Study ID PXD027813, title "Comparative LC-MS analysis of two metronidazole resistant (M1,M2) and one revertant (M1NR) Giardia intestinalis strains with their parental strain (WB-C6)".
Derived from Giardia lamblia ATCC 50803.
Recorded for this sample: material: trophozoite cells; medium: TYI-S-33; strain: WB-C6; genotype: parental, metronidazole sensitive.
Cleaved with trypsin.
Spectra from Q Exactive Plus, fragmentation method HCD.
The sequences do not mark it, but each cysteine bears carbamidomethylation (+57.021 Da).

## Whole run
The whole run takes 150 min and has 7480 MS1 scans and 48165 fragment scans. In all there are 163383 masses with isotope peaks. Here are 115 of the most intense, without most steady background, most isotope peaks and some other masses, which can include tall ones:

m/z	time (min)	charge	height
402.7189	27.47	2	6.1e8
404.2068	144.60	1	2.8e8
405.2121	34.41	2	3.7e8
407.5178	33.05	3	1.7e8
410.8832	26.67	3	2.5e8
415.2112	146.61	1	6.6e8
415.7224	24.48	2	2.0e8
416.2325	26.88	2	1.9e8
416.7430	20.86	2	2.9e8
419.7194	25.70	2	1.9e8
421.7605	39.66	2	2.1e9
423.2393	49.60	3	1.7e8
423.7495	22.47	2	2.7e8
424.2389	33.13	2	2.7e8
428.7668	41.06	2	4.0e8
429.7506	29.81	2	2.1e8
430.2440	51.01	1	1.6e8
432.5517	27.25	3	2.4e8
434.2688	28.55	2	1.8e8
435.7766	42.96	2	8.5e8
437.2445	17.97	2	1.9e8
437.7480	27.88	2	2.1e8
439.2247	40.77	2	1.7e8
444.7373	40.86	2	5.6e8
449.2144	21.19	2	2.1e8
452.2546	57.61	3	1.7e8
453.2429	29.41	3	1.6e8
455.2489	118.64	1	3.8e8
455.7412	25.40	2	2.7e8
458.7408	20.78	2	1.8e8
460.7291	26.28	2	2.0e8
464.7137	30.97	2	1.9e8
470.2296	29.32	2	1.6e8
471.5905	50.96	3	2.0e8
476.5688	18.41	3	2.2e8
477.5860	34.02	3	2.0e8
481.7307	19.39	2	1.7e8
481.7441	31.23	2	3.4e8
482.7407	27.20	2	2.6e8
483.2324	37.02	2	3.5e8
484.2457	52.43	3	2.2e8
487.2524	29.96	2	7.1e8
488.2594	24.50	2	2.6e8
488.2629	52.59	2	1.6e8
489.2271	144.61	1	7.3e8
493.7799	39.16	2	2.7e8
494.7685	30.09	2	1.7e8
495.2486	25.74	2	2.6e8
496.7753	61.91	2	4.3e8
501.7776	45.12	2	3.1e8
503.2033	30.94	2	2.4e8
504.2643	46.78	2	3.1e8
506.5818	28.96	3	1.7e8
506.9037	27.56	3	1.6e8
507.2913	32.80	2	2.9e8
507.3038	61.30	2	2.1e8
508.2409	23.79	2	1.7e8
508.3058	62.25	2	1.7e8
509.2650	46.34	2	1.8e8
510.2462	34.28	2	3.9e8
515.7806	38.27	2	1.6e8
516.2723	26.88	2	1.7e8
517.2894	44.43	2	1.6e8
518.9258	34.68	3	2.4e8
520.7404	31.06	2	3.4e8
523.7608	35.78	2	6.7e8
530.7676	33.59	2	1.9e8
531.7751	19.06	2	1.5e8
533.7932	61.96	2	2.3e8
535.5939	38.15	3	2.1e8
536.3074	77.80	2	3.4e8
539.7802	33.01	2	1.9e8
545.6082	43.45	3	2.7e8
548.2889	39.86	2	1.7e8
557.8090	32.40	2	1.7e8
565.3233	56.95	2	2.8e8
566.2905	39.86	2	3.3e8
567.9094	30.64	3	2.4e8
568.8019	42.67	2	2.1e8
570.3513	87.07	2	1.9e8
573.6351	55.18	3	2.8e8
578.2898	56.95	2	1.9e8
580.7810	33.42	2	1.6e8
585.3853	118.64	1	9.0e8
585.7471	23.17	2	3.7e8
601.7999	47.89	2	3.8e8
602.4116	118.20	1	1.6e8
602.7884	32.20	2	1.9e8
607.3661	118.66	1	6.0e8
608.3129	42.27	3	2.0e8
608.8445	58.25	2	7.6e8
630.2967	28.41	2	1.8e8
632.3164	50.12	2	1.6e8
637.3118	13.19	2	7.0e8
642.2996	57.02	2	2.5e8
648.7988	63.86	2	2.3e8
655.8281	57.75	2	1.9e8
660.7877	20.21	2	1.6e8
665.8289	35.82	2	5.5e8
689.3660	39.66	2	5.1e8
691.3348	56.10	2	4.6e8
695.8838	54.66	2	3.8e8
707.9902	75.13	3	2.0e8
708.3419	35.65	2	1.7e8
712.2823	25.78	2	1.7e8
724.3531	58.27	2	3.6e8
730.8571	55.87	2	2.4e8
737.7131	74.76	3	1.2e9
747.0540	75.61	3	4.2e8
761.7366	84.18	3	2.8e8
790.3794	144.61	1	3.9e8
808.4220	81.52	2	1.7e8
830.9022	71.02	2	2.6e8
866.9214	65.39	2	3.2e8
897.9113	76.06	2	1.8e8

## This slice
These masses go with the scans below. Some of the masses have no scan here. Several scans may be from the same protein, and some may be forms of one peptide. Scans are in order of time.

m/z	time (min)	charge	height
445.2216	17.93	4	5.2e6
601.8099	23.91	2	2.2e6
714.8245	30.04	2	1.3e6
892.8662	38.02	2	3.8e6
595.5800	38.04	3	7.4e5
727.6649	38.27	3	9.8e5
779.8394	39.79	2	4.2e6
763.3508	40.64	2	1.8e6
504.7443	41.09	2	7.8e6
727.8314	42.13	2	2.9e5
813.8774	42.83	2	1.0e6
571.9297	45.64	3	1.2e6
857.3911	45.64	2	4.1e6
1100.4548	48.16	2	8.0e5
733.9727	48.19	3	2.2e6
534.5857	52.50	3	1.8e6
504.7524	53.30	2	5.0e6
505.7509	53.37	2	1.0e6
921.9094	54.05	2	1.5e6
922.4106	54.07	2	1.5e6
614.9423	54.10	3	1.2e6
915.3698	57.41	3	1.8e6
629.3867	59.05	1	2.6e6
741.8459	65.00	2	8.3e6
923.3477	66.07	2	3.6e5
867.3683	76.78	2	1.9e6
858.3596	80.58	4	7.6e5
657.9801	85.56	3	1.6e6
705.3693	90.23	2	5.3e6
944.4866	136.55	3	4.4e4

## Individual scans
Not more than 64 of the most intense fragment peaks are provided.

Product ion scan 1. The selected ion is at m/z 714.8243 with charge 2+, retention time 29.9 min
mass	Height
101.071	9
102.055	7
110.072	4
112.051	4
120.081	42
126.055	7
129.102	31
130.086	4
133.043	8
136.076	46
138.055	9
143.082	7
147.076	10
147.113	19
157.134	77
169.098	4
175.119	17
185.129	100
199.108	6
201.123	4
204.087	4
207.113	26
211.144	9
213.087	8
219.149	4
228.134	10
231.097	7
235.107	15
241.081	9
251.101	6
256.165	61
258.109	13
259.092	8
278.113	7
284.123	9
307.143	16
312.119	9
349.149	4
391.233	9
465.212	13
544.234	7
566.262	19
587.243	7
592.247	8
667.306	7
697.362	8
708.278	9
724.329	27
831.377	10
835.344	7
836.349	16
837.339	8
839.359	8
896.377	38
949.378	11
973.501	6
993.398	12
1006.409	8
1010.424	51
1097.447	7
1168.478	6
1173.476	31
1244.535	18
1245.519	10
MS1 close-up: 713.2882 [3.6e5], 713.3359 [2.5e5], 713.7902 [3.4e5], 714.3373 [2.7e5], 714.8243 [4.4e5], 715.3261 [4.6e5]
What each peak is: {"147.113": "y(1) +K", "307.143": "y(2) +C", "465.212": "y(4) +GT", "566.262": "y(5) +T", "667.306": "y(6) +T", "724.329": "y(7) +G", "839.359": "y(8) +D", "896.377": "y(9) +G", "1010.424": "y(10) +N", "1173.476": "y(11) +Y", "587.243": "y(11)++", "1244.535": "y(12) +A", "185.129": "b(2) +AL", "256.165": "b(3) +A", "129.102": "y(1)-H2O", "130.086": "y(1)-NH3", "993.398": "y(10)-NH3", "157.134": "a(2)", "207.113": "int. AY-CO", "235.107": "int. AY", "278.113": "int. YN", "349.149": "int. AYN", "133.043": "imm(C(cam))", "136.076": "imm(Y)"}
Best candidate: ALAYNGDGTTGTCK
Reliability: 99%
From: High cysteine membrane protein Group 1 (GL50803_00103454, A8BFJ7)

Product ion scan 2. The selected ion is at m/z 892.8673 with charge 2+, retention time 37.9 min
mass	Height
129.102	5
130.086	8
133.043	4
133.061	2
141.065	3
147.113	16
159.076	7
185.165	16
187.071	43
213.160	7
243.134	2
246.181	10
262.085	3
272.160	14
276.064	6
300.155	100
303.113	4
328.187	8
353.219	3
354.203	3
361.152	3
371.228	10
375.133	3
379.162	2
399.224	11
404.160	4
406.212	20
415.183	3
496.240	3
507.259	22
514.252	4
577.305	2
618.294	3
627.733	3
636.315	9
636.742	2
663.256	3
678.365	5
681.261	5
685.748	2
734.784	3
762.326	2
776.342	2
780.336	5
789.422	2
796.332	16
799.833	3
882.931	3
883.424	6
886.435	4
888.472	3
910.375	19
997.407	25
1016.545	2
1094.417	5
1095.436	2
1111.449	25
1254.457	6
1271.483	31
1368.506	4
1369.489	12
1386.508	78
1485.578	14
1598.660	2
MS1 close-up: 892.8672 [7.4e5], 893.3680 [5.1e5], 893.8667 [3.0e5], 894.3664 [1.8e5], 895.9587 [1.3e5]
What each peak is: {"147.113": "y(1) +K", "246.181": "y(2) +V", "406.212": "y(3) +C", "507.259": "y(4) +T", "796.332": "y(6) +CE", "910.375": "y(7) +N", "997.407": "y(8) +S", "1111.449": "y(9) +N", "1271.483": "y(10) +C", "1386.508": "y(11) +D", "1485.578": "y(12) +V", "1598.660": "y(13) +L", "799.833": "y(13)++", "187.071": "b(2) +GE", "300.155": "b(3) +L", "399.224": "b(4) +V", "514.252": "b(5) +D", "129.102": "y(1)-H2O", "130.086": "y(1)-NH3", "618.294": "y(5)-H2O", "1094.417": "y(9)-NH3", "1254.457": "y(10)-NH3", "627.733": "y(10)-NH3++", "1368.506": "y(11)-H2O", "1369.489": "y(11)-NH3", "734.784": "y(12)-NH3++", "496.240": "b(5)-H2O", "159.076": "a(2)", "272.160": "a(3)", "371.228": "a(4)", "185.165": "int. LV-CO", "213.160": "int. LV", "243.134": "int. EL", "262.085": "int. TC", "276.064": "int. DC", "328.187": "int. LVD", "361.152": "int. TCV", "375.133": "int. VDC", "133.043": "imm(C(cam))"}
Best candidate: GELVDCNSNCETCVK
Reliability: 99%
From: High cysteine membrane protein Group 1 (GL50803_00103454, A8BFJ7)

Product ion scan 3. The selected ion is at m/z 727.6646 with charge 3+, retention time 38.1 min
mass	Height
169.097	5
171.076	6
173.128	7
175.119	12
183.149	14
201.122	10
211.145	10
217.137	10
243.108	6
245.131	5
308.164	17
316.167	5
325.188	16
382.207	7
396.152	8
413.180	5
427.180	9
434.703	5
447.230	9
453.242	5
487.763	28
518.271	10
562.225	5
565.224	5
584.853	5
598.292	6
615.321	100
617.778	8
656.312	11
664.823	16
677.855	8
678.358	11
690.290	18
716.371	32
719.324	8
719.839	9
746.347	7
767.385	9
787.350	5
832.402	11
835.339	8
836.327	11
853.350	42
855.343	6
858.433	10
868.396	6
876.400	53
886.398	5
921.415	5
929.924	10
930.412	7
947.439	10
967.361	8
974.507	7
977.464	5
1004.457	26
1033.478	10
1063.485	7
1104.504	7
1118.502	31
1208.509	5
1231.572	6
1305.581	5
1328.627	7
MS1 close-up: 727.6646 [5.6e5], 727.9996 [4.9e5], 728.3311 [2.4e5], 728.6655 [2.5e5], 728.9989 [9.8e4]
What each peak is: {"175.119": "y(1) +R", "447.230": "y(4) +SNA", "518.271": "y(5) +A", "615.321": "y(6) +P", "308.164": "y(6)++", "716.371": "y(7) +T", "876.400": "y(8) +C", "947.439": "y(9) +A", "1004.457": "y(10) +G", "1118.502": "y(11) +N", "1231.572": "y(12) +L", "1328.627": "y(13) +P", "664.823": "y(13)++", "746.347": "y(14)++ +Y", "562.225": "b(5)", "690.290": "b(6) +Q", "853.350": "b(7) +Y", "427.180": "b(7)++", "1063.485": "b(9) +PL", "617.778": "b(11)++ +NG", "1305.581": "b(12) +A", "598.292": "y(6)-NH3", "930.412": "y(9)-NH3", "656.312": "y(13)-NH3++", "835.339": "b(7)-H2O", "836.327": "b(7)-NH3", "169.097": "int. PA", "183.149": "int. PL-CO", "211.145": "int. PL", "243.108": "int. NGA", "325.188": "int. PLN", "382.207": "int. PLNG"}
Best candidate: CKDSAQYPLNGACTPASNAR
Reliability: 99%
From: High cysteine membrane protein Group 1 (GL50803_00103454, A8BFJ7)

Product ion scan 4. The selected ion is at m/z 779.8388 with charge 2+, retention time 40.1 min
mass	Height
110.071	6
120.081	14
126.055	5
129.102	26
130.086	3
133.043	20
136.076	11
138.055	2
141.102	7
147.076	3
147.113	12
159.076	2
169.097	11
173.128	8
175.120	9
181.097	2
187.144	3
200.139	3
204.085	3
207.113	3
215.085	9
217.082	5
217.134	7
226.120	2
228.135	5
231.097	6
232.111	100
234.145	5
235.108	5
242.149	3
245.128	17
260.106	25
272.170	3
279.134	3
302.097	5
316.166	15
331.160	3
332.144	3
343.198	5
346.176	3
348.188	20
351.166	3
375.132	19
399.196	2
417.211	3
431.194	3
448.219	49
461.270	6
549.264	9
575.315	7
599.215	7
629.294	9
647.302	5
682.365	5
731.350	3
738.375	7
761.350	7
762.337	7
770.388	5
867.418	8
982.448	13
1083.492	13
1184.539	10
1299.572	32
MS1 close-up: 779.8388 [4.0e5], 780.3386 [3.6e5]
What each peak is: {"147.113": "y(1) +K", "234.145": "y(2) +S", "348.188": "y(3) +N", "461.270": "y(4) +I", "575.315": "y(5) +N", "738.375": "y(6) +Y", "867.418": "y(7) +E", "982.448": "y(8) +D", "1083.492": "y(9) +T", "1184.539": "y(10) +T", "1299.572": "y(11) +D", "260.106": "b(2) +CV", "375.132": "b(3) +D", "129.102": "y(1)-H2O", "130.086": "y(1)-NH3", "331.160": "y(3)-NH3", "133.043": "a(1)", "232.111": "a(2)", "200.139": "int. NI-CO", "217.082": "int. DT", "228.135": "int. NI", "136.076": "imm(Y)"}
Best candidate: CVDTTDEYNINSK
Reliability: 99%
From: High cysteine membrane protein Group 1 (GL50803_00103454, A8BFJ7)

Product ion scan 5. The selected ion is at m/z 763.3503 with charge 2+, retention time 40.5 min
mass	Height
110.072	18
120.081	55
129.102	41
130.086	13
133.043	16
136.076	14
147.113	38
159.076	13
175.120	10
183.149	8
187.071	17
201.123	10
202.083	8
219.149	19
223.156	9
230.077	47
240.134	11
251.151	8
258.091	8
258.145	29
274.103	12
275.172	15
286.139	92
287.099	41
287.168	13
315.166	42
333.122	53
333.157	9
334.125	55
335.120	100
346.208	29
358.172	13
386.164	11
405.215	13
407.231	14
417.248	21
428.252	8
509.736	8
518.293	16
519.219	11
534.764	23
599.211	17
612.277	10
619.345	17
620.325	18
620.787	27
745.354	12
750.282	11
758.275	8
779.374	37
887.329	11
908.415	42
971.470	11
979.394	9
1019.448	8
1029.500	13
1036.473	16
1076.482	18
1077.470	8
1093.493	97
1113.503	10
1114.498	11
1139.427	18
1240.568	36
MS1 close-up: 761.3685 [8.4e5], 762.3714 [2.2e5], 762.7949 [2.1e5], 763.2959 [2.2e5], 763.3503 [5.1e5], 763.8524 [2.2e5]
What each peak is: {"147.113": "y(1) +K", "275.172": "y(2) +Q", "346.208": "y(3) +A", "417.248": "y(4) +A", "518.293": "y(5) +T", "619.345": "y(6) +T", "779.374": "y(7) +C", "908.415": "y(8) +E", "1036.473": "y(9) +Q", "1093.493": "y(10) +G", "1240.568": "y(11) +F", "620.787": "y(11)++", "187.071": "b(2) +AD", "286.139": "b(3) +V", "129.102": "y(1)-H2O", "130.086": "y(1)-NH3", "1019.448": "y(9)-NH3", "509.736": "y(9)-H2O++", "612.277": "y(11)-NH3++", "159.076": "a(2)", "258.145": "a(3)", "333.157": "int. FGQ", "120.081": "imm(F)", "133.043": "imm(C(cam))"}
Best candidate: ADVFGQECTTAAQK
Reliability: 99%
From: High cysteine membrane protein Group 1 (GL50803_00103454, A8BFJ7)

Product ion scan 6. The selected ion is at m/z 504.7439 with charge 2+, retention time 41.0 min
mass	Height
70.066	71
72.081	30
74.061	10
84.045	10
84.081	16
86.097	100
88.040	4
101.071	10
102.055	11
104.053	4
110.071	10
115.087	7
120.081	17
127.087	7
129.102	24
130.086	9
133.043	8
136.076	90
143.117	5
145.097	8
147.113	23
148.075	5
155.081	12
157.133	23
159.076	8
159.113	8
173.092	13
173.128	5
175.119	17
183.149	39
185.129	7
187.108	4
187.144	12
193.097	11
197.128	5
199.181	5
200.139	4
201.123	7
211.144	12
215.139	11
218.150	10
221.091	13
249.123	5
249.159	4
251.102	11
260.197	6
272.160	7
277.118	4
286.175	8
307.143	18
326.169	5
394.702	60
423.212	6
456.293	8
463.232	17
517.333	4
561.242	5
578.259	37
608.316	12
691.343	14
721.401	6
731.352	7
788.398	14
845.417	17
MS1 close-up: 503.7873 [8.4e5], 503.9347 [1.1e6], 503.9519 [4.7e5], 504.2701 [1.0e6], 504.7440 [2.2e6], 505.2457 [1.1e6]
What each peak is: {"147.113": "y(1) +K", "307.143": "y(2) +C", "463.232": "y(4) +GV", "578.259": "y(5) +D", "691.343": "y(6) +I", "788.398": "y(7) +P", "394.702": "y(7)++", "845.417": "y(8) +G", "423.212": "y(8)++", "221.091": "b(2) +YG", "129.102": "y(1)-H2O", "130.086": "y(1)-NH3", "193.097": "a(2)", "127.087": "int. GP-CO", "155.081": "int. GP", "183.149": "int. PI-CO", "211.144": "int. PI", "326.169": "int. PID", "70.066": "imm(P)", "72.081": "imm(V)", "84.081": "imm(K-NH3)", "86.097": "imm(L/I)", "88.040": "imm(D)", "133.043": "imm(C(cam))", "136.076": "imm(Y)"}
Best candidate: YGPIDGVCK
Reliability: 99%
From: High cysteine membrane protein Group 1 (GL50803_00103454, A8BFJ7)

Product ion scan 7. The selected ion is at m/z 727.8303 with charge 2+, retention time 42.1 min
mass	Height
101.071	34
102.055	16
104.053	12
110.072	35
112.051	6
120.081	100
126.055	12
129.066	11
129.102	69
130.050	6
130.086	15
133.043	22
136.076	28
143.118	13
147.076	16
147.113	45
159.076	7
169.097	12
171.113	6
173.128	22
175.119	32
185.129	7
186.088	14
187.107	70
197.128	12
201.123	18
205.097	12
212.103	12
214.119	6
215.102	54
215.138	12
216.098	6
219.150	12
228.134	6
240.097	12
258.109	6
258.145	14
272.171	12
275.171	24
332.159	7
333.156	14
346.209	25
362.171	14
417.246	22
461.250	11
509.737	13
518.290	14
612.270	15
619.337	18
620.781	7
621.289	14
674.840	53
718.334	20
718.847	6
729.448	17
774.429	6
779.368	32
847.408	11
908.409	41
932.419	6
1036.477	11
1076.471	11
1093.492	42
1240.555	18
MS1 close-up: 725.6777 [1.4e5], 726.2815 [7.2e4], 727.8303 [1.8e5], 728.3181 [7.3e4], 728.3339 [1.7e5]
Relative to scan 5, this peptide measures about 71.04 Da lighter. Recurring here: that scan's y(5), y(6), y(7), y(8), y(9), y(10), y(11) and y(11)++. Shifted by that mass: scan 5's b(3) to 215.102 (b(2) here).
What each peak is: {"147.113": "y(1) +K", "275.171": "y(2) +Q", "346.209": "y(3) +A", "417.246": "y(4) +A", "518.290": "y(5) +T", "619.337": "y(6) +T", "779.368": "y(7) +C", "908.409": "y(8) +E", "1036.477": "y(9) +Q", "1093.492": "y(10) +G", "1240.555": "y(11) +F", "620.781": "y(11)++", "215.102": "b(2) +DV", "362.171": "b(3) +F", "129.102": "y(1)-H2O", "130.086": "y(1)-NH3", "258.145": "y(2)-NH3", "509.737": "y(9)-H2O++", "1076.471": "y(10)-NH3", "612.270": "y(11)-NH3++", "187.107": "a(2)", "186.088": "int. GQ", "205.097": "int. FG", "240.097": "int. QE-H2O", "258.109": "int. QE", "333.156": "int. FGQ", "101.071": "imm(Q)", "102.055": "imm(E)", "120.081": "imm(F)", "133.043": "imm(C(cam))"}
Best candidate: DVFGQECTTAAQK
Reliability: 99%
From: High cysteine membrane protein Group 1 (GL50803_00103454, A8BFJ7)

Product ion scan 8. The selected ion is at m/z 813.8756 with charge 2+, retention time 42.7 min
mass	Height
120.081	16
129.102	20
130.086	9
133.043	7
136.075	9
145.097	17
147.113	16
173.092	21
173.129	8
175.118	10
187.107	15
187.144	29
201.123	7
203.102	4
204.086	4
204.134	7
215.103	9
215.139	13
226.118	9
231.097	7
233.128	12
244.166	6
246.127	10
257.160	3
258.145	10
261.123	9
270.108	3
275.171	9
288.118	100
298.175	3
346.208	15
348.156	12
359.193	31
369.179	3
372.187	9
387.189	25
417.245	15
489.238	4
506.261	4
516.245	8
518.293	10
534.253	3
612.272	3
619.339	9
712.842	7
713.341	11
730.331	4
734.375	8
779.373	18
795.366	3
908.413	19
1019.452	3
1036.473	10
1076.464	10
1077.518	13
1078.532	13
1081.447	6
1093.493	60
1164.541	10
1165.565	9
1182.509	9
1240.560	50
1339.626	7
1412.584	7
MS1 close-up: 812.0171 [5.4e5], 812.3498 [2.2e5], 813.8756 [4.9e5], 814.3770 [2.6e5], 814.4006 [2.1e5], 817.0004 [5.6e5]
Relative to scan 5, this peptide measures about 101.05 Da heavier. Shared peaks include that scan's y(4), y(5), y(6), y(7), y(8), y(9), y(10) and y(11). Moved by the same mass: scan 5's b(2) to 288.118 (b(3) here), b(3) to 387.189 (b(4) here).
What each peak is: {"147.113": "y(1) +K", "275.171": "y(2) +Q", "346.208": "y(3) +A", "417.245": "y(4) +A", "518.293": "y(5) +T", "619.339": "y(6) +T", "779.373": "y(7) +C", "908.413": "y(8) +E", "1036.473": "y(9) +Q", "1093.493": "y(10) +G", "1240.560": "y(11) +F", "1339.626": "y(12) +V", "173.092": "b(2) +TA", "288.118": "b(3) +D", "387.189": "b(4) +V", "534.253": "b(5) +F", "129.102": "y(1)-H2O", "130.086": "y(1)-NH3", "257.160": "y(2)-H2O", "258.145": "y(2)-NH3", "1019.452": "y(9)-NH3", "1076.464": "y(10)-NH3", "612.272": "y(11)-NH3++", "270.108": "b(3)-H2O", "369.179": "b(4)-H2O", "516.245": "b(5)-H2O", "145.097": "a(2)", "359.193": "a(4)", "506.261": "a(5)", "187.107": "int. DV-CO", "203.102": "int. TT", "215.103": "int. DV", "372.187": "int. TAAQ", "120.081": "imm(F)", "133.043": "imm(C(cam))"}
Best candidate: TADVFGQECTTAAQK
Reliability: 99%
From: High cysteine membrane protein Group 1 (GL50803_00103454, A8BFJ7)

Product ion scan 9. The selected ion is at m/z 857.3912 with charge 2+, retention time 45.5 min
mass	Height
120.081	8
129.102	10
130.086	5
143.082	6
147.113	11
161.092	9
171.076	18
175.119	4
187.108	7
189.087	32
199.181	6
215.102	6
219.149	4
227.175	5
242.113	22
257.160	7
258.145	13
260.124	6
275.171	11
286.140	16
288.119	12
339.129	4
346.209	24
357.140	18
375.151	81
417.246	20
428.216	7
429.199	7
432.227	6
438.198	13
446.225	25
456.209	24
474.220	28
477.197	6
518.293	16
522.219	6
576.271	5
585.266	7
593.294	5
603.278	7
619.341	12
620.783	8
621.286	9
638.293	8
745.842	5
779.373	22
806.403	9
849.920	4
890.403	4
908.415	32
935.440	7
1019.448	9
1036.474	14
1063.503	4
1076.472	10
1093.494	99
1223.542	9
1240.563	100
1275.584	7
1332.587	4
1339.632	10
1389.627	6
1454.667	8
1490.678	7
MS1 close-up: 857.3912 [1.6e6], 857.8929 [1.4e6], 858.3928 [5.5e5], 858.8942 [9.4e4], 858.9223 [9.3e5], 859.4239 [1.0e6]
Relative to scan 8, this peptide measures about 87.03 Da heavier. The peaks in common include scan 8's y(5), y(6), y(7), y(8), y(9), y(10), y(11) and y(12). Shifted by that mass: that scan's b(2) to 260.124 (b(3) here), b(3) to 375.151 (b(4) here), b(4) to 474.220 (b(5) here), b(5) to 621.286 (b(6) here).
What each peak is: {"147.113": "y(1) +K", "275.171": "y(2) +Q", "346.209": "y(3) +A", "417.246": "y(4) +A", "518.293": "y(5) +T", "619.341": "y(6) +T", "779.373": "y(7) +C", "908.415": "y(8) +E", "1036.474": "y(9) +Q", "1093.494": "y(10) +G", "1240.563": "y(11) +F", "620.783": "y(11)++", "1339.632": "y(12) +V", "1454.667": "y(13) +D", "189.087": "b(2) +ST", "260.124": "b(3) +A", "375.151": "b(4) +D", "474.220": "b(5) +V", "621.286": "b(6) +F", "129.102": "y(1)-H2O", "130.086": "y(1)-NH3", "257.160": "y(2)-H2O", "258.145": "y(2)-NH3", "890.403": "y(8)-H2O", "1019.448": "y(9)-NH3", "1076.472": "y(10)-NH3", "1223.542": "y(11)-NH3", "171.076": "b(2)-H2O", "242.113": "b(3)-H2O", "357.140": "b(4)-H2O", "456.209": "b(5)-H2O", "603.278": "b(6)-H2O", "161.092": "a(2)", "446.225": "a(5)", "593.294": "a(6)", "143.082": "int. AA", "187.108": "int. DV-CO", "215.102": "int. DV", "286.140": "int. ADV", "288.119": "int. TAD", "432.227": "int. VFGQ", "120.081": "imm(F)"}
Best candidate: STADVFGQECTTAAQK
Reliability: 99%
From: High cysteine membrane protein Group 1 (GL50803_00103454, A8BFJ7)

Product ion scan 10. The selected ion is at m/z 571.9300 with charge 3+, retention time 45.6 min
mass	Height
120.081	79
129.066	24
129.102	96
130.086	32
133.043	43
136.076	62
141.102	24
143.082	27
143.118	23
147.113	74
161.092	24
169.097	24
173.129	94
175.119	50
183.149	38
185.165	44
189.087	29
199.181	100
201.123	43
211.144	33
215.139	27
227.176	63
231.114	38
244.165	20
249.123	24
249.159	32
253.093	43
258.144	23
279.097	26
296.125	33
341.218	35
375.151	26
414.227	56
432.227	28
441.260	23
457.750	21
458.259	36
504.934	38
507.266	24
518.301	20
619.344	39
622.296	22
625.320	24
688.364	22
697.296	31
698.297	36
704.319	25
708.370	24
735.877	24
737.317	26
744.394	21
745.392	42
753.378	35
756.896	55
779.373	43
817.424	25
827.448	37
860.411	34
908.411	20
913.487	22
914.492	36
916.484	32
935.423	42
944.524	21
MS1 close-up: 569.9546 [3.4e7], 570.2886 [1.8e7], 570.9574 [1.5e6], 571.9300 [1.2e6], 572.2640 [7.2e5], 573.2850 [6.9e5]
Same neutral mass as scan 9, in a different charge state and at about the same time. Shared peaks include that scan's b(2), b(4), y(1), y(5), y(6), y(7) and y(8).
What each peak is: {"147.113": "y(1) +K", "518.301": "y(5)", "619.344": "y(6) +T", "779.373": "y(7) +C", "908.411": "y(8) +E", "189.087": "b(2) +ST", "375.151": "b(4) +AD", "935.423": "b(9)", "129.102": "y(1)-H2O", "130.086": "y(1)-NH3", "258.144": "y(2)-NH3", "161.092": "a(2)", "120.081": "imm(F)", "133.043": "imm(C(cam))"}
Best candidate: STADVFGQECTTAAQK
Reliability: 90%
From: High cysteine membrane protein Group 1 (GL50803_00103454, A8BFJ7)

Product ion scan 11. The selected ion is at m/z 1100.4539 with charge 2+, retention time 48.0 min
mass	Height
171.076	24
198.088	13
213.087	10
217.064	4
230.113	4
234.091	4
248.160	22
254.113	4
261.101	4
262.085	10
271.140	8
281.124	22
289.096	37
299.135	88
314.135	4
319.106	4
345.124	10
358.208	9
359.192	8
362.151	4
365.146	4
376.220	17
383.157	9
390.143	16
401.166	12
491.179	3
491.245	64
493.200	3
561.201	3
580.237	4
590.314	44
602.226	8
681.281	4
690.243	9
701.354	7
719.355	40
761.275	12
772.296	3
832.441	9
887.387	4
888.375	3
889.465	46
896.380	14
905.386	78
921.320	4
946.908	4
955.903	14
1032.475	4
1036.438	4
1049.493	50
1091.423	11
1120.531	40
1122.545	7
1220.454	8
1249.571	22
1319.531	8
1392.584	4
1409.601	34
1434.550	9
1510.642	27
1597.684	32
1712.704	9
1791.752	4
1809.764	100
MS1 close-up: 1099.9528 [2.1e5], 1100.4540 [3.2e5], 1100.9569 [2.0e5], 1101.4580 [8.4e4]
What each peak is: {"248.160": "y(2) +TK", "376.220": "y(3) +Q", "491.245": "y(4) +D", "590.314": "y(5) +V", "719.355": "y(6) +E", "832.441": "y(7) +L", "889.465": "y(8) +G", "1049.493": "y(9) +C", "1120.531": "y(10) +A", "1249.571": "y(11) +E", "1409.601": "y(12) +C", "1510.642": "y(13) +T", "1597.684": "y(14) +S", "1712.704": "y(15) +D", "1809.764": "y(16) +P", "905.386": "y(16)++", "955.903": "y(17)++ +T", "289.096": "b(3) +AGC", "390.143": "b(4) +T", "602.226": "b(6) +PD", "358.208": "y(3)-H2O", "359.192": "y(3)-NH3", "1032.475": "y(9)-NH3", "1392.584": "y(12)-NH3", "1791.752": "y(16)-H2O", "896.380": "y(16)-H2O++", "946.908": "y(17)-H2O++", "772.296": "b(8)-H2O", "261.101": "a(3)", "362.151": "a(4)", "213.087": "int. PD", "230.113": "int. QT", "234.091": "int. CT-CO", "262.085": "int. CT", "314.135": "int. TPD", "319.106": "int. GCT", "401.166": "int. TPDS", "561.201": "int. PDSTC", "690.243": "int. PDSTCE"}
Best candidate: AGCTPDSTCEACGLEVDQTK picked at isotope +1
Reliability: 99%
From: High cysteine membrane protein Group 1 (GL50803_00103454, A8BFJ7)

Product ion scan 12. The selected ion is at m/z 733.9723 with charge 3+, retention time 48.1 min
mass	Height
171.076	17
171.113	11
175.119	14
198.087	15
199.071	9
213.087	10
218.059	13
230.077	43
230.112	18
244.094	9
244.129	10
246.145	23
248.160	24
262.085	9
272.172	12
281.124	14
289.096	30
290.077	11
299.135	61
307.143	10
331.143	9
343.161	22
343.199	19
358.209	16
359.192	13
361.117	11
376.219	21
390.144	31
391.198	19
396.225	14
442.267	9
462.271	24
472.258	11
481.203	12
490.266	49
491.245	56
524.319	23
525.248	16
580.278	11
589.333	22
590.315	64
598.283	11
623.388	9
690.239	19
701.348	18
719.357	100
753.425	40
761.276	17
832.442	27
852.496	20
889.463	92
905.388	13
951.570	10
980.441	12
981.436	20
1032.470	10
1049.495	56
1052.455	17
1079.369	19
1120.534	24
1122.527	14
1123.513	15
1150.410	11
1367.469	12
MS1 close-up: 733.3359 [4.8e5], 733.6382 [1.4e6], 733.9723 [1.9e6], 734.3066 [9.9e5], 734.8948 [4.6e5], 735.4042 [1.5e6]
What each peak is: {"248.160": "y(2) +TK", "376.219": "y(3) +Q", "491.245": "y(4) +D", "590.315": "y(5) +V", "719.357": "y(6) +E", "832.442": "y(7) +L", "889.463": "y(8) +G", "1049.495": "y(9) +C", "525.248": "y(9)++", "1120.534": "y(10) +A", "905.388": "y(16)++", "289.096": "b(3) +AGC", "390.144": "b(4) +T", "1079.369": "b(10)", "1150.410": "b(11) +A", "1367.469": "b(13) +CG", "358.209": "y(3)-H2O", "359.192": "y(3)-NH3", "701.348": "y(6)-H2O", "1032.470": "y(9)-NH3", "171.113": "int. GL", "213.087": "int. PD", "218.059": "int. GC", "230.112": "int. QT", "244.094": "int. DQ", "262.085": "int. CT", "331.143": "int. CGL", "343.161": "int. VDQ", "361.117": "int. CEA", "690.239": "int. PDSTCE"}
Best candidate: AGCTPDSTCEACGLEVDQTK picked at isotope +1
Reliability: 99%
From: High cysteine membrane protein Group 1 (GL50803_00103454, A8BFJ7)

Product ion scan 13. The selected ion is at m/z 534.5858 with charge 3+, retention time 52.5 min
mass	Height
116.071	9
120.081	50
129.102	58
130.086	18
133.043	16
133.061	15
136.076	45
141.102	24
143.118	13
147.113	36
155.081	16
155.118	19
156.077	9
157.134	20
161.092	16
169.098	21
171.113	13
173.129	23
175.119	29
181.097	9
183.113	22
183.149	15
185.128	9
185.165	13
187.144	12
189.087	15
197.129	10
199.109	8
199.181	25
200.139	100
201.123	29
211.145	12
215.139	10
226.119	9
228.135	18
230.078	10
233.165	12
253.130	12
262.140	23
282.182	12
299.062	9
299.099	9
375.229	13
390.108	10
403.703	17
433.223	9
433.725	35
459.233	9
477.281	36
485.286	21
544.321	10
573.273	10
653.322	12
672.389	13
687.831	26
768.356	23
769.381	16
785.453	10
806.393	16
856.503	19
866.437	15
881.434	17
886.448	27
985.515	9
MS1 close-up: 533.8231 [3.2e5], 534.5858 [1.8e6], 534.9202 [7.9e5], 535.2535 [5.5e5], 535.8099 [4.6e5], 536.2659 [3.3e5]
What each peak is: {"147.113": "y(1) +K", "262.140": "y(2) +D", "375.229": "y(3) +I", "886.448": "y(7)", "985.515": "y(8) +V", "573.273": "y(9)++ +C", "228.135": "b(2) +NI", "129.102": "y(1)-H2O", "130.086": "y(1)-NH3", "200.139": "a(2)", "390.108": "int. NDC", "133.043": "imm(C(cam))"}
Best candidate: NINDCVTCHLIDK
Reliability: 99%
From: High cysteine membrane protein Group 1 (GL50803_00103454, A8BFJ7)

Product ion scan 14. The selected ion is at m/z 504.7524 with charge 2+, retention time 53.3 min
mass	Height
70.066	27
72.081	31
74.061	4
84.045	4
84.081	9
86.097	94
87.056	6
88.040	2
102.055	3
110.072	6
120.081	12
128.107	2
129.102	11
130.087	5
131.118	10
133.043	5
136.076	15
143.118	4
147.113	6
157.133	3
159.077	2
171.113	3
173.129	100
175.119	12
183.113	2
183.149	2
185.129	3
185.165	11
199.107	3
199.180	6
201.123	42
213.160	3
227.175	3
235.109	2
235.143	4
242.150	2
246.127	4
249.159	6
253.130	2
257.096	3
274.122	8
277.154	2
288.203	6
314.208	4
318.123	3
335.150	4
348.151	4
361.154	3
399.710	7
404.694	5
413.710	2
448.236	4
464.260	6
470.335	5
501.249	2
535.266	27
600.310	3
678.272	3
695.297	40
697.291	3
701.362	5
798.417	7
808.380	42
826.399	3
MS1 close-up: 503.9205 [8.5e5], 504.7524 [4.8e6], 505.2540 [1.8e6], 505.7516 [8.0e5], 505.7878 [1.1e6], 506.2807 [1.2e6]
What each peak is: {"175.119": "y(1) +R", "335.150": "y(2) +C", "448.236": "y(3) +L", "535.266": "y(4) +S", "695.297": "y(5) +C", "348.151": "y(5)++", "808.380": "y(6) +L", "404.694": "y(6)++", "201.123": "b(2) +SI", "314.208": "b(3) +L", "318.123": "y(2)-NH3", "678.272": "y(5)-NH3", "183.113": "b(2)-H2O", "173.129": "a(2)", "199.180": "int. IL-CO", "227.175": "int. IL", "246.127": "int. LC-CO", "274.122": "int. LC", "361.154": "int. LCS", "86.097": "imm(L/I)", "133.043": "imm(C(cam))"}
Best candidate: SILCSLCR
Reliability: 99%
From: High cysteine membrane protein Group 1 (GL50803_00103454, A8BFJ7)

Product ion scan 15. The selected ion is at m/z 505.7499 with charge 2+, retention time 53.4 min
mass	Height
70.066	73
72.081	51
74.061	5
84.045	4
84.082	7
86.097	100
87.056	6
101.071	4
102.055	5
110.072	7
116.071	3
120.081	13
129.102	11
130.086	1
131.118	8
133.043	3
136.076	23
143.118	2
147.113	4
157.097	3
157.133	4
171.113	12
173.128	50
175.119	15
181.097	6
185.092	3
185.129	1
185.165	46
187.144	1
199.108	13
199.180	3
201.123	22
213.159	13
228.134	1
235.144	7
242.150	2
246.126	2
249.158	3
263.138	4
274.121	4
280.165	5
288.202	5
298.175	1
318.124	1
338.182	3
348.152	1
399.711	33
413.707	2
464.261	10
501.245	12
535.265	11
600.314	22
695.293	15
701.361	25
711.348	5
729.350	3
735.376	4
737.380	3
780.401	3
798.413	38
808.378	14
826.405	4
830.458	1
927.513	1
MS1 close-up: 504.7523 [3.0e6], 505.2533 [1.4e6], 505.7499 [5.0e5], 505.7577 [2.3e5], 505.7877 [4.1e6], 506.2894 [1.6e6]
What each peak is: {"175.119": "y(1) +R", "535.265": "y(4) +SLC", "695.293": "y(5) +C", "348.152": "y(5)++", "808.378": "y(6) +L", "201.123": "b(2) +SI", "318.124": "y(2)-NH3", "173.128": "a(2)", "86.097": "imm(L/I)", "133.043": "imm(C(cam))"}
Best candidate: SILCSLCR picked at isotope +2
Reliability: 35%
From: High cysteine membrane protein Group 1 (GL50803_00103454, A8BFJ7), if the peptide is right

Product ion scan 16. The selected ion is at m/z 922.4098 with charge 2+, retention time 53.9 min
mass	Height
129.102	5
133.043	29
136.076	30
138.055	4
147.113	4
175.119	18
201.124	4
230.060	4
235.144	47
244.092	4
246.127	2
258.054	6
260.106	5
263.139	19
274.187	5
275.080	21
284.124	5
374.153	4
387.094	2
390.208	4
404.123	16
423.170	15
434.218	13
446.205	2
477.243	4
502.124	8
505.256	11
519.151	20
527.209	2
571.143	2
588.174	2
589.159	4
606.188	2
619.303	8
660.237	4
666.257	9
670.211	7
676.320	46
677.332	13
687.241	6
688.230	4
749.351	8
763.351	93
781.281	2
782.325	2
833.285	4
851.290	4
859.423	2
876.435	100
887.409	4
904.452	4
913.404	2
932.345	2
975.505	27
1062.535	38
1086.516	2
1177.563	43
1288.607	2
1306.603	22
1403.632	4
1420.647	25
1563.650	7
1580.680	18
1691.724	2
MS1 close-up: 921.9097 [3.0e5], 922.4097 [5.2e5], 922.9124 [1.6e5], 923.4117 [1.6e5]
What each peak is: {"175.119": "y(1) +R", "274.187": "y(2) +V", "434.218": "y(3) +C", "505.256": "y(4) +A", "619.303": "y(5) +N", "676.320": "y(6) +G", "763.351": "y(7) +S", "876.435": "y(8) +L", "975.505": "y(9) +V", "1062.535": "y(10) +S", "1177.563": "y(11) +D", "1306.603": "y(12) +E", "1420.647": "y(13) +N", "1580.680": "y(14) +C", "263.139": "b(2) +YV", "423.170": "b(3) +C", "666.257": "b(5) +NE", "781.281": "b(6) +D", "1288.607": "y(12)-H2O", "1403.632": "y(13)-NH3", "1563.650": "y(14)-NH3", "782.325": "y(14)-NH3++", "851.290": "b(7)-NH3", "235.144": "a(2)", "913.404": "parent-NH3++", "201.124": "int. LS", "244.092": "int. NE", "260.106": "int. VC", "275.080": "int. CN", "404.123": "int. CNE", "519.151": "int. CNED", "133.043": "imm(C(cam))", "136.076": "imm(Y)"}
Best candidate: YVCNEDSVLSGNACVR picked at isotope +1
Reliability: 99%
From: High cysteine membrane protein Group 1 (GL50803_00103454, A8BFJ7)

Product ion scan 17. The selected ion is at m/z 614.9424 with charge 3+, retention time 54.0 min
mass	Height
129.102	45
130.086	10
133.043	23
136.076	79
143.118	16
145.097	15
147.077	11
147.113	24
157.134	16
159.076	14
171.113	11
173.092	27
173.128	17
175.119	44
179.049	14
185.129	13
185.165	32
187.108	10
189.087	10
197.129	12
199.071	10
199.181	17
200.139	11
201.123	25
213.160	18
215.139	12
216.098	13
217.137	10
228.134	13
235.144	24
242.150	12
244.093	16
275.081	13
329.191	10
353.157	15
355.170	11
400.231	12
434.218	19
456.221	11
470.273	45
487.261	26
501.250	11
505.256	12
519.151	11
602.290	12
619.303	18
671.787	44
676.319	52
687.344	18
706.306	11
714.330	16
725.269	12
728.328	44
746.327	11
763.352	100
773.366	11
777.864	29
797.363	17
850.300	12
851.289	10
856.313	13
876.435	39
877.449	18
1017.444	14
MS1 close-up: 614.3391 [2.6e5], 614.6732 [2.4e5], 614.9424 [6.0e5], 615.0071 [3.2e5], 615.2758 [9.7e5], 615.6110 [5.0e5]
What each peak is: {"175.119": "y(1) +R", "434.218": "y(3) +CV", "505.256": "y(4) +A", "619.303": "y(5) +N", "676.319": "y(6) +G", "763.352": "y(7) +S", "876.435": "y(8) +L", "746.327": "y(7)-NH3", "850.300": "b(7)-H2O", "851.289": "b(7)-NH3", "235.144": "a(2)", "519.151": "int. CNED", "133.043": "imm(C(cam))", "136.076": "imm(Y)"}
Best candidate: YVCNEDSVLSGNACVR
Reliability: 90%
From: High cysteine membrane protein Group 1 (GL50803_00103454, A8BFJ7)

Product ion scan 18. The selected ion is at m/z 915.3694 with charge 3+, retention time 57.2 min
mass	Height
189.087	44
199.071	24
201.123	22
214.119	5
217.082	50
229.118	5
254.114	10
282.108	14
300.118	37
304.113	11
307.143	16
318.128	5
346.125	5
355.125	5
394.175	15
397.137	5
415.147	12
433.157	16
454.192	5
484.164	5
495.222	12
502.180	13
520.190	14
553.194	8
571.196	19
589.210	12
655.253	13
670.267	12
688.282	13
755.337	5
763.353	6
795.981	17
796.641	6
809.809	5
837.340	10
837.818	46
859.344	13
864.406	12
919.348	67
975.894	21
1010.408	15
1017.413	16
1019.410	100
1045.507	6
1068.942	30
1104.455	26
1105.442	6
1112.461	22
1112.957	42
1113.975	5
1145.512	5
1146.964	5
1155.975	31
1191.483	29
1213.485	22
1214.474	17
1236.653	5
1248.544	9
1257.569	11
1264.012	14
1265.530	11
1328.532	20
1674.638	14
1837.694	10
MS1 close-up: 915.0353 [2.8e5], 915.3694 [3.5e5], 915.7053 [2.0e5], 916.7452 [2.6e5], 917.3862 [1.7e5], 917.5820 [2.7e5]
What each peak is: {"307.143": "y(2) +CK", "394.175": "y(3) +S", "495.222": "y(4) +T", "655.253": "y(5) +C", "859.344": "y(7) +GF", "1017.413": "y(9) +GT", "1191.483": "y(11) +SS", "1328.532": "y(12) +H", "1674.638": "y(15) +GCE", "837.818": "y(15)++", "1837.694": "y(16) +Y", "919.348": "y(16)++", "975.894": "y(17)++ +L", "1019.410": "y(18)++ +S", "1068.942": "y(19)++ +V", "1112.461": "y(20)++ +S", "1155.975": "y(21)++ +S", "1213.485": "y(22)++ +D", "1264.012": "y(23)++ +T", "217.082": "b(2) +DT", "318.128": "b(3) +T", "433.157": "b(4) +D", "520.190": "b(5) +S", "1010.408": "y(18)-H2O++", "1146.964": "y(21)-H2O++", "199.071": "b(2)-H2O", "300.118": "b(3)-H2O", "415.147": "b(4)-H2O", "502.180": "b(5)-H2O", "589.210": "b(6)-H2O", "688.282": "b(7)-H2O", "189.087": "a(2)", "201.123": "int. SL", "304.113": "int. TDS", "484.164": "int. GCEH", "1112.957": "y(20)++ isotope"}
Best candidate: DTTDSSVSLYGCEHSSGTGFCTSCK picked at isotope +1
Reliability: 99%
From: High cysteine membrane protein Group 1 (GL50803_00103454, A8BFJ7)

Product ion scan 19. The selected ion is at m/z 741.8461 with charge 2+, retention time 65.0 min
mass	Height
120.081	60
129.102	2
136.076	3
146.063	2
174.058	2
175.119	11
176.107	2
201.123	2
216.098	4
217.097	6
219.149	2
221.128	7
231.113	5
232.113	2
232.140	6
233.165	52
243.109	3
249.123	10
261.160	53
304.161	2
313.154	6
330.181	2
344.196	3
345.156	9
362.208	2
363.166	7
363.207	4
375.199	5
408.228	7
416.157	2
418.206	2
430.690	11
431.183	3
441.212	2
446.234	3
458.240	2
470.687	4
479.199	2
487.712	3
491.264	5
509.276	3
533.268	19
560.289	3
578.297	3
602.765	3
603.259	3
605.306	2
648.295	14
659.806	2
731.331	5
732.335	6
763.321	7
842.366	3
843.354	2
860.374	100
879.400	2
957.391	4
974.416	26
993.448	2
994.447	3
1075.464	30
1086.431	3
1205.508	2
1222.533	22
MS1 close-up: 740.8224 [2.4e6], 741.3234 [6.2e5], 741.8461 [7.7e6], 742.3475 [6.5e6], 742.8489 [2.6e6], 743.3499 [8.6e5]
What each peak is: {"175.119": "y(1) +R", "304.161": "y(2) +E", "375.199": "y(3) +A", "446.234": "y(4) +A", "533.268": "y(5) +S", "648.295": "y(6) +D", "763.321": "y(7) +D", "860.374": "y(8) +P", "430.690": "y(8)++", "974.416": "y(9) +N", "487.712": "y(9)++", "1075.464": "y(10) +T", "1222.533": "y(11) +F", "261.160": "b(2) +FL", "408.228": "b(3) +F", "509.276": "b(4) +T", "842.366": "y(8)-H2O", "843.354": "y(8)-NH3", "957.391": "y(9)-NH3", "479.199": "y(9)-NH3++", "1205.508": "y(11)-NH3", "602.765": "y(11)-H2O++", "603.259": "y(11)-NH3++", "491.264": "b(4)-H2O", "605.306": "b(5)-H2O", "233.165": "a(2)", "216.098": "int. TN", "221.128": "int. FT-CO", "231.113": "int. FT-H2O", "249.123": "int. FT", "344.196": "int. LFT-H2O", "345.156": "int. FTN-H2O", "362.208": "int. LFT", "363.166": "int. FTN", "120.081": "imm(F)"}
Best candidate: FLFTNPDDSAAER
Reliability: 99%
From: High cysteine membrane protein Group 1 (GL50803_00103454, A8BFJ7)

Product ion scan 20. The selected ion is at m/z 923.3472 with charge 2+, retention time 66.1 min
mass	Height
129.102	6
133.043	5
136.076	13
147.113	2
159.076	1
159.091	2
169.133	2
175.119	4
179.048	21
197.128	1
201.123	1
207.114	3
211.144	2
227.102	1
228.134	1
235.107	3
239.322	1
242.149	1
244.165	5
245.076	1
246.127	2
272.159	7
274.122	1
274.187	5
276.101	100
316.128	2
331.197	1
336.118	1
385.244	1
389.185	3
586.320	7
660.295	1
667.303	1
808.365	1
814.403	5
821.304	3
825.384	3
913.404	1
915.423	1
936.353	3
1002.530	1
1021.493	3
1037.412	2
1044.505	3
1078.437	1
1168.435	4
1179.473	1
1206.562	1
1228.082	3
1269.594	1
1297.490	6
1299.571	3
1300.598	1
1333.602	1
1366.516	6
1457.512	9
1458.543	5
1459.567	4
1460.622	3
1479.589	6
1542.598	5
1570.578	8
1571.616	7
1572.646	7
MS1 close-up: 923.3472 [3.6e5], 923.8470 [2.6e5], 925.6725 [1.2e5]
What each peak is: {"179.048": "y(1) +C", "276.101": "y(2) +P", "389.185": "y(3) +L", "336.118": "b(3) +DGY", "936.353": "b(8)", "1037.412": "b(9) +T", "1168.435": "b(10) +M", "1297.490": "b(11) +E", "1457.512": "b(12) +C", "1570.578": "b(13) +L", "1542.598": "a(13)", "207.114": "int. YA-CO", "211.144": "int. LP", "235.107": "int. YA", "246.127": "int. CL-CO", "274.122": "int. CL", "133.043": "imm(C(cam))", "136.076": "imm(Y)"}
Best candidate: DGYYANHDTMECLPC
Reliability: 99%
From: High cysteine membrane protein Group 1 (GL50803_00103454, A8BFJ7)

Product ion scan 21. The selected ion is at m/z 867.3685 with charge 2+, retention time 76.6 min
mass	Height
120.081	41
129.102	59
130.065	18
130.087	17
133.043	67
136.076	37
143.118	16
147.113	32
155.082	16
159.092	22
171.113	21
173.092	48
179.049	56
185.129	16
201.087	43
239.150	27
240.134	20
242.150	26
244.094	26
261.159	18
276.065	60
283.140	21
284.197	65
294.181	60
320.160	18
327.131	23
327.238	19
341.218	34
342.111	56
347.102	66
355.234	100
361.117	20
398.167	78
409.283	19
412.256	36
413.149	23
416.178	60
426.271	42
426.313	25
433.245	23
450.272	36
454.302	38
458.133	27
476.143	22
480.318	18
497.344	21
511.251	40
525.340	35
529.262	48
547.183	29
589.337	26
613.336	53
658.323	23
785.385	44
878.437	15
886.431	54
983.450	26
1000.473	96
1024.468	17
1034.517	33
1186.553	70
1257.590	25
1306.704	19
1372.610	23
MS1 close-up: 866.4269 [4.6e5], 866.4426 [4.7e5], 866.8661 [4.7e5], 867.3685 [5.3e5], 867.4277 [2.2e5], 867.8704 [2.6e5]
What each peak is: {"147.113": "y(1) +K", "294.181": "y(2) +F", "450.272": "y(4) +GV", "613.336": "y(5) +Y", "785.385": "y(7) +GD", "886.431": "y(8) +T", "1000.473": "y(9) +N", "1186.553": "y(10) +W", "1257.590": "y(11) +A", "1372.610": "y(12) +D", "201.087": "b(2) +AE", "361.117": "b(3) +C", "476.143": "b(4) +D", "547.183": "b(5) +A", "129.102": "y(1)-H2O", "130.087": "y(1)-NH3", "433.245": "y(4)-NH3", "983.450": "y(9)-NH3", "458.133": "b(4)-H2O", "173.092": "a(2)", "320.160": "int. YGV", "347.102": "int. CDA", "120.081": "imm(F)", "133.043": "imm(C(cam))", "136.076": "imm(Y)", "159.092": "imm(W)"}
Best candidate: AECDAWNTGDYGVFK picked at isotope +1
Reliability: 99%
From: High cysteine membrane protein Group 1 (GL50803_00103454, A8BFJ7)

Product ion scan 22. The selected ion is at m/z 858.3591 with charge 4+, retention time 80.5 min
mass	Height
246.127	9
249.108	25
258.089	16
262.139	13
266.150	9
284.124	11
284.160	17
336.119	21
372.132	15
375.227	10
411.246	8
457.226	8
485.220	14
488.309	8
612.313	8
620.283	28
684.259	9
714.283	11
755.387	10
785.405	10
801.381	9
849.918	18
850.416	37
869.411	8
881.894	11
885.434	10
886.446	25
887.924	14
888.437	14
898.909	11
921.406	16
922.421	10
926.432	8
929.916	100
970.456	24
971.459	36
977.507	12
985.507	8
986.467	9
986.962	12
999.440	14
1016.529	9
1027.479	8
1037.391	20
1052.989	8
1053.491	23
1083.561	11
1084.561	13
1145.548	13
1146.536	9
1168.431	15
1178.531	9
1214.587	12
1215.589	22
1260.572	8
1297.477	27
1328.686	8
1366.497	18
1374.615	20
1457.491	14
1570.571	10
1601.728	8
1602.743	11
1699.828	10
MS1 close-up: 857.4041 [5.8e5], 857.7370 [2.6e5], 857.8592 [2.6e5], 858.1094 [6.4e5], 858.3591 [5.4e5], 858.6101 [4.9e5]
What each peak is: {"262.139": "y(2) +DK", "375.227": "y(3) +I", "488.309": "y(4) +L", "785.405": "y(6) +CH", "886.446": "y(7) +T", "985.507": "y(8) +V", "1145.548": "y(9) +C", "1260.572": "y(10) +D", "1374.615": "y(11) +N", "1601.728": "y(13) +NI", "801.381": "y(13)++", "929.916": "y(15)++ +PC", "620.283": "y(15)+++", "986.467": "y(16)++ +L", "336.119": "b(3) +DGY", "684.259": "b(6) +YAN", "1037.391": "b(9) +HDT", "1168.431": "b(10) +M", "1297.477": "b(11) +E", "1457.491": "b(12) +C", "1570.571": "b(13) +L", "869.411": "y(7)-NH3", "921.406": "y(15)-NH3++", "258.089": "int. PC", "372.132": "int. PCN", "485.220": "int. LPCN", "714.283": "int. PCNIND", "986.962": "y(16)++ isotope", "1602.743": "y(13) isotope"}
Best candidate: DGYYANHDTMECLPCNINDCVTCHLIDK picked at isotope +2
Reliability: 99%
From: High cysteine membrane protein Group 1 (GL50803_00103454, A8BFJ7)

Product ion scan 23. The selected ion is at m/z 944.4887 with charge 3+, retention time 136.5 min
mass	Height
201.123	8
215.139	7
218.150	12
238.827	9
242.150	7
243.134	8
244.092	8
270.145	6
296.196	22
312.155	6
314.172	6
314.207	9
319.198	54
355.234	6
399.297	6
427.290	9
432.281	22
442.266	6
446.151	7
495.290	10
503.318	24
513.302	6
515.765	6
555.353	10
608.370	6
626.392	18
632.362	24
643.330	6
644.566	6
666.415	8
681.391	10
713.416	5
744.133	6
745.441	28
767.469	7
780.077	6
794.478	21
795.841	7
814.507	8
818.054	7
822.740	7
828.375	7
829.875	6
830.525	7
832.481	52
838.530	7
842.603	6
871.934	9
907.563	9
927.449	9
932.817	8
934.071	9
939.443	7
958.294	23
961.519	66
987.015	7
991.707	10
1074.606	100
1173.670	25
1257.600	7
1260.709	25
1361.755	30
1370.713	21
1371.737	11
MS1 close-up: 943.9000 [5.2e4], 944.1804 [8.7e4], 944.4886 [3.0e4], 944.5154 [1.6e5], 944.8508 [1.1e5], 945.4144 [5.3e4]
What each peak is: nothing assigned
Best candidate: no confident match

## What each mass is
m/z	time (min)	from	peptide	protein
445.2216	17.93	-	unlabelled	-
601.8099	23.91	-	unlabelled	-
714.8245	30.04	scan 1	ALAYNGDGTTGTCK	High cysteine membrane protein Group 1 (A8BFJ7)
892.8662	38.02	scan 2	GELVDCNSNCETCVK	High cysteine membrane protein Group 1 (A8BFJ7)
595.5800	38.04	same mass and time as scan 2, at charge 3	GELVDCNSNCETCVK	High cysteine membrane protein Group 1 (A8BFJ7)
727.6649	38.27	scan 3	CKDSAQYPLNGACTPASNAR	High cysteine membrane protein Group 1 (A8BFJ7)
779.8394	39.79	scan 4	CVDTTDEYNINSK	High cysteine membrane protein Group 1 (A8BFJ7)
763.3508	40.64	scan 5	ADVFGQECTTAAQK	High cysteine membrane protein Group 1 (A8BFJ7)
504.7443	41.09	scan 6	YGPIDGVCK	High cysteine membrane protein Group 1 (A8BFJ7)
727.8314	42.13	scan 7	DVFGQECTTAAQK	High cysteine membrane protein Group 1 (A8BFJ7)
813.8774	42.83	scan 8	TADVFGQECTTAAQK	High cysteine membrane protein Group 1 (A8BFJ7)
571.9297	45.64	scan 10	STADVFGQECTTAAQK	High cysteine membrane protein Group 1 (A8BFJ7)
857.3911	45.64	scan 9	STADVFGQECTTAAQK	High cysteine membrane protein Group 1 (A8BFJ7)
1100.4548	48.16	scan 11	AGCTPDSTCEACGLEVDQTK picked at isotope +1	High cysteine membrane protein Group 1 (A8BFJ7)
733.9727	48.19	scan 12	AGCTPDSTCEACGLEVDQTK picked at isotope +1	High cysteine membrane protein Group 1 (A8BFJ7)
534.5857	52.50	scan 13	NINDCVTCHLIDK	High cysteine membrane protein Group 1 (A8BFJ7)
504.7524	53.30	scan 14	SILCSLCR	High cysteine membrane protein Group 1 (A8BFJ7)
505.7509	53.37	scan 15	SILCSLCR picked at isotope +2 (only a guess)	High cysteine membrane protein Group 1 (A8BFJ7), if the peptide is right
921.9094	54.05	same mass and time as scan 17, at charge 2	YVCNEDSVLSGNACVR	High cysteine membrane protein Group 1 (A8BFJ7)
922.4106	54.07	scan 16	YVCNEDSVLSGNACVR picked at isotope +1	High cysteine membrane protein Group 1 (A8BFJ7)
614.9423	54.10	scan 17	YVCNEDSVLSGNACVR	High cysteine membrane protein Group 1 (A8BFJ7)
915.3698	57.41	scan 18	DTTDSSVSLYGCEHSSGTGFCTSCK picked at isotope +1	High cysteine membrane protein Group 1 (A8BFJ7)
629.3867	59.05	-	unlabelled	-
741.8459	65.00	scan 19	FLFTNPDDSAAER	High cysteine membrane protein Group 1 (A8BFJ7)
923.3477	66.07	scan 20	DGYYANHDTMECLPC	High cysteine membrane protein Group 1 (A8BFJ7)
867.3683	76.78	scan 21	AECDAWNTGDYGVFK picked at isotope +1	High cysteine membrane protein Group 1 (A8BFJ7)
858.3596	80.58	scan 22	DGYYANHDTMECLPCNINDCVTCHLIDK picked at isotope +2	High cysteine membrane protein Group 1 (A8BFJ7)
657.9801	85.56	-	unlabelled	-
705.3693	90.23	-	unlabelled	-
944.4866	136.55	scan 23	unlabelled	-

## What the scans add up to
- Scans 1, 2, 3, 4, 5, 6, 7, 8, 9, 10, 11, 12, 13, 14, 16, 17, 18, 19, 20, 21 and 22: 18 peptides of High cysteine membrane protein Group 1 (GL50803_00103454, A8BFJ7). These scans cover residues 13-28, 61-85, 124-136, 178-186, 310-324, 438-471, 476-495, 541-568, 602-637 and 664-679 of its 736 residues. Scan 15 may belong here too.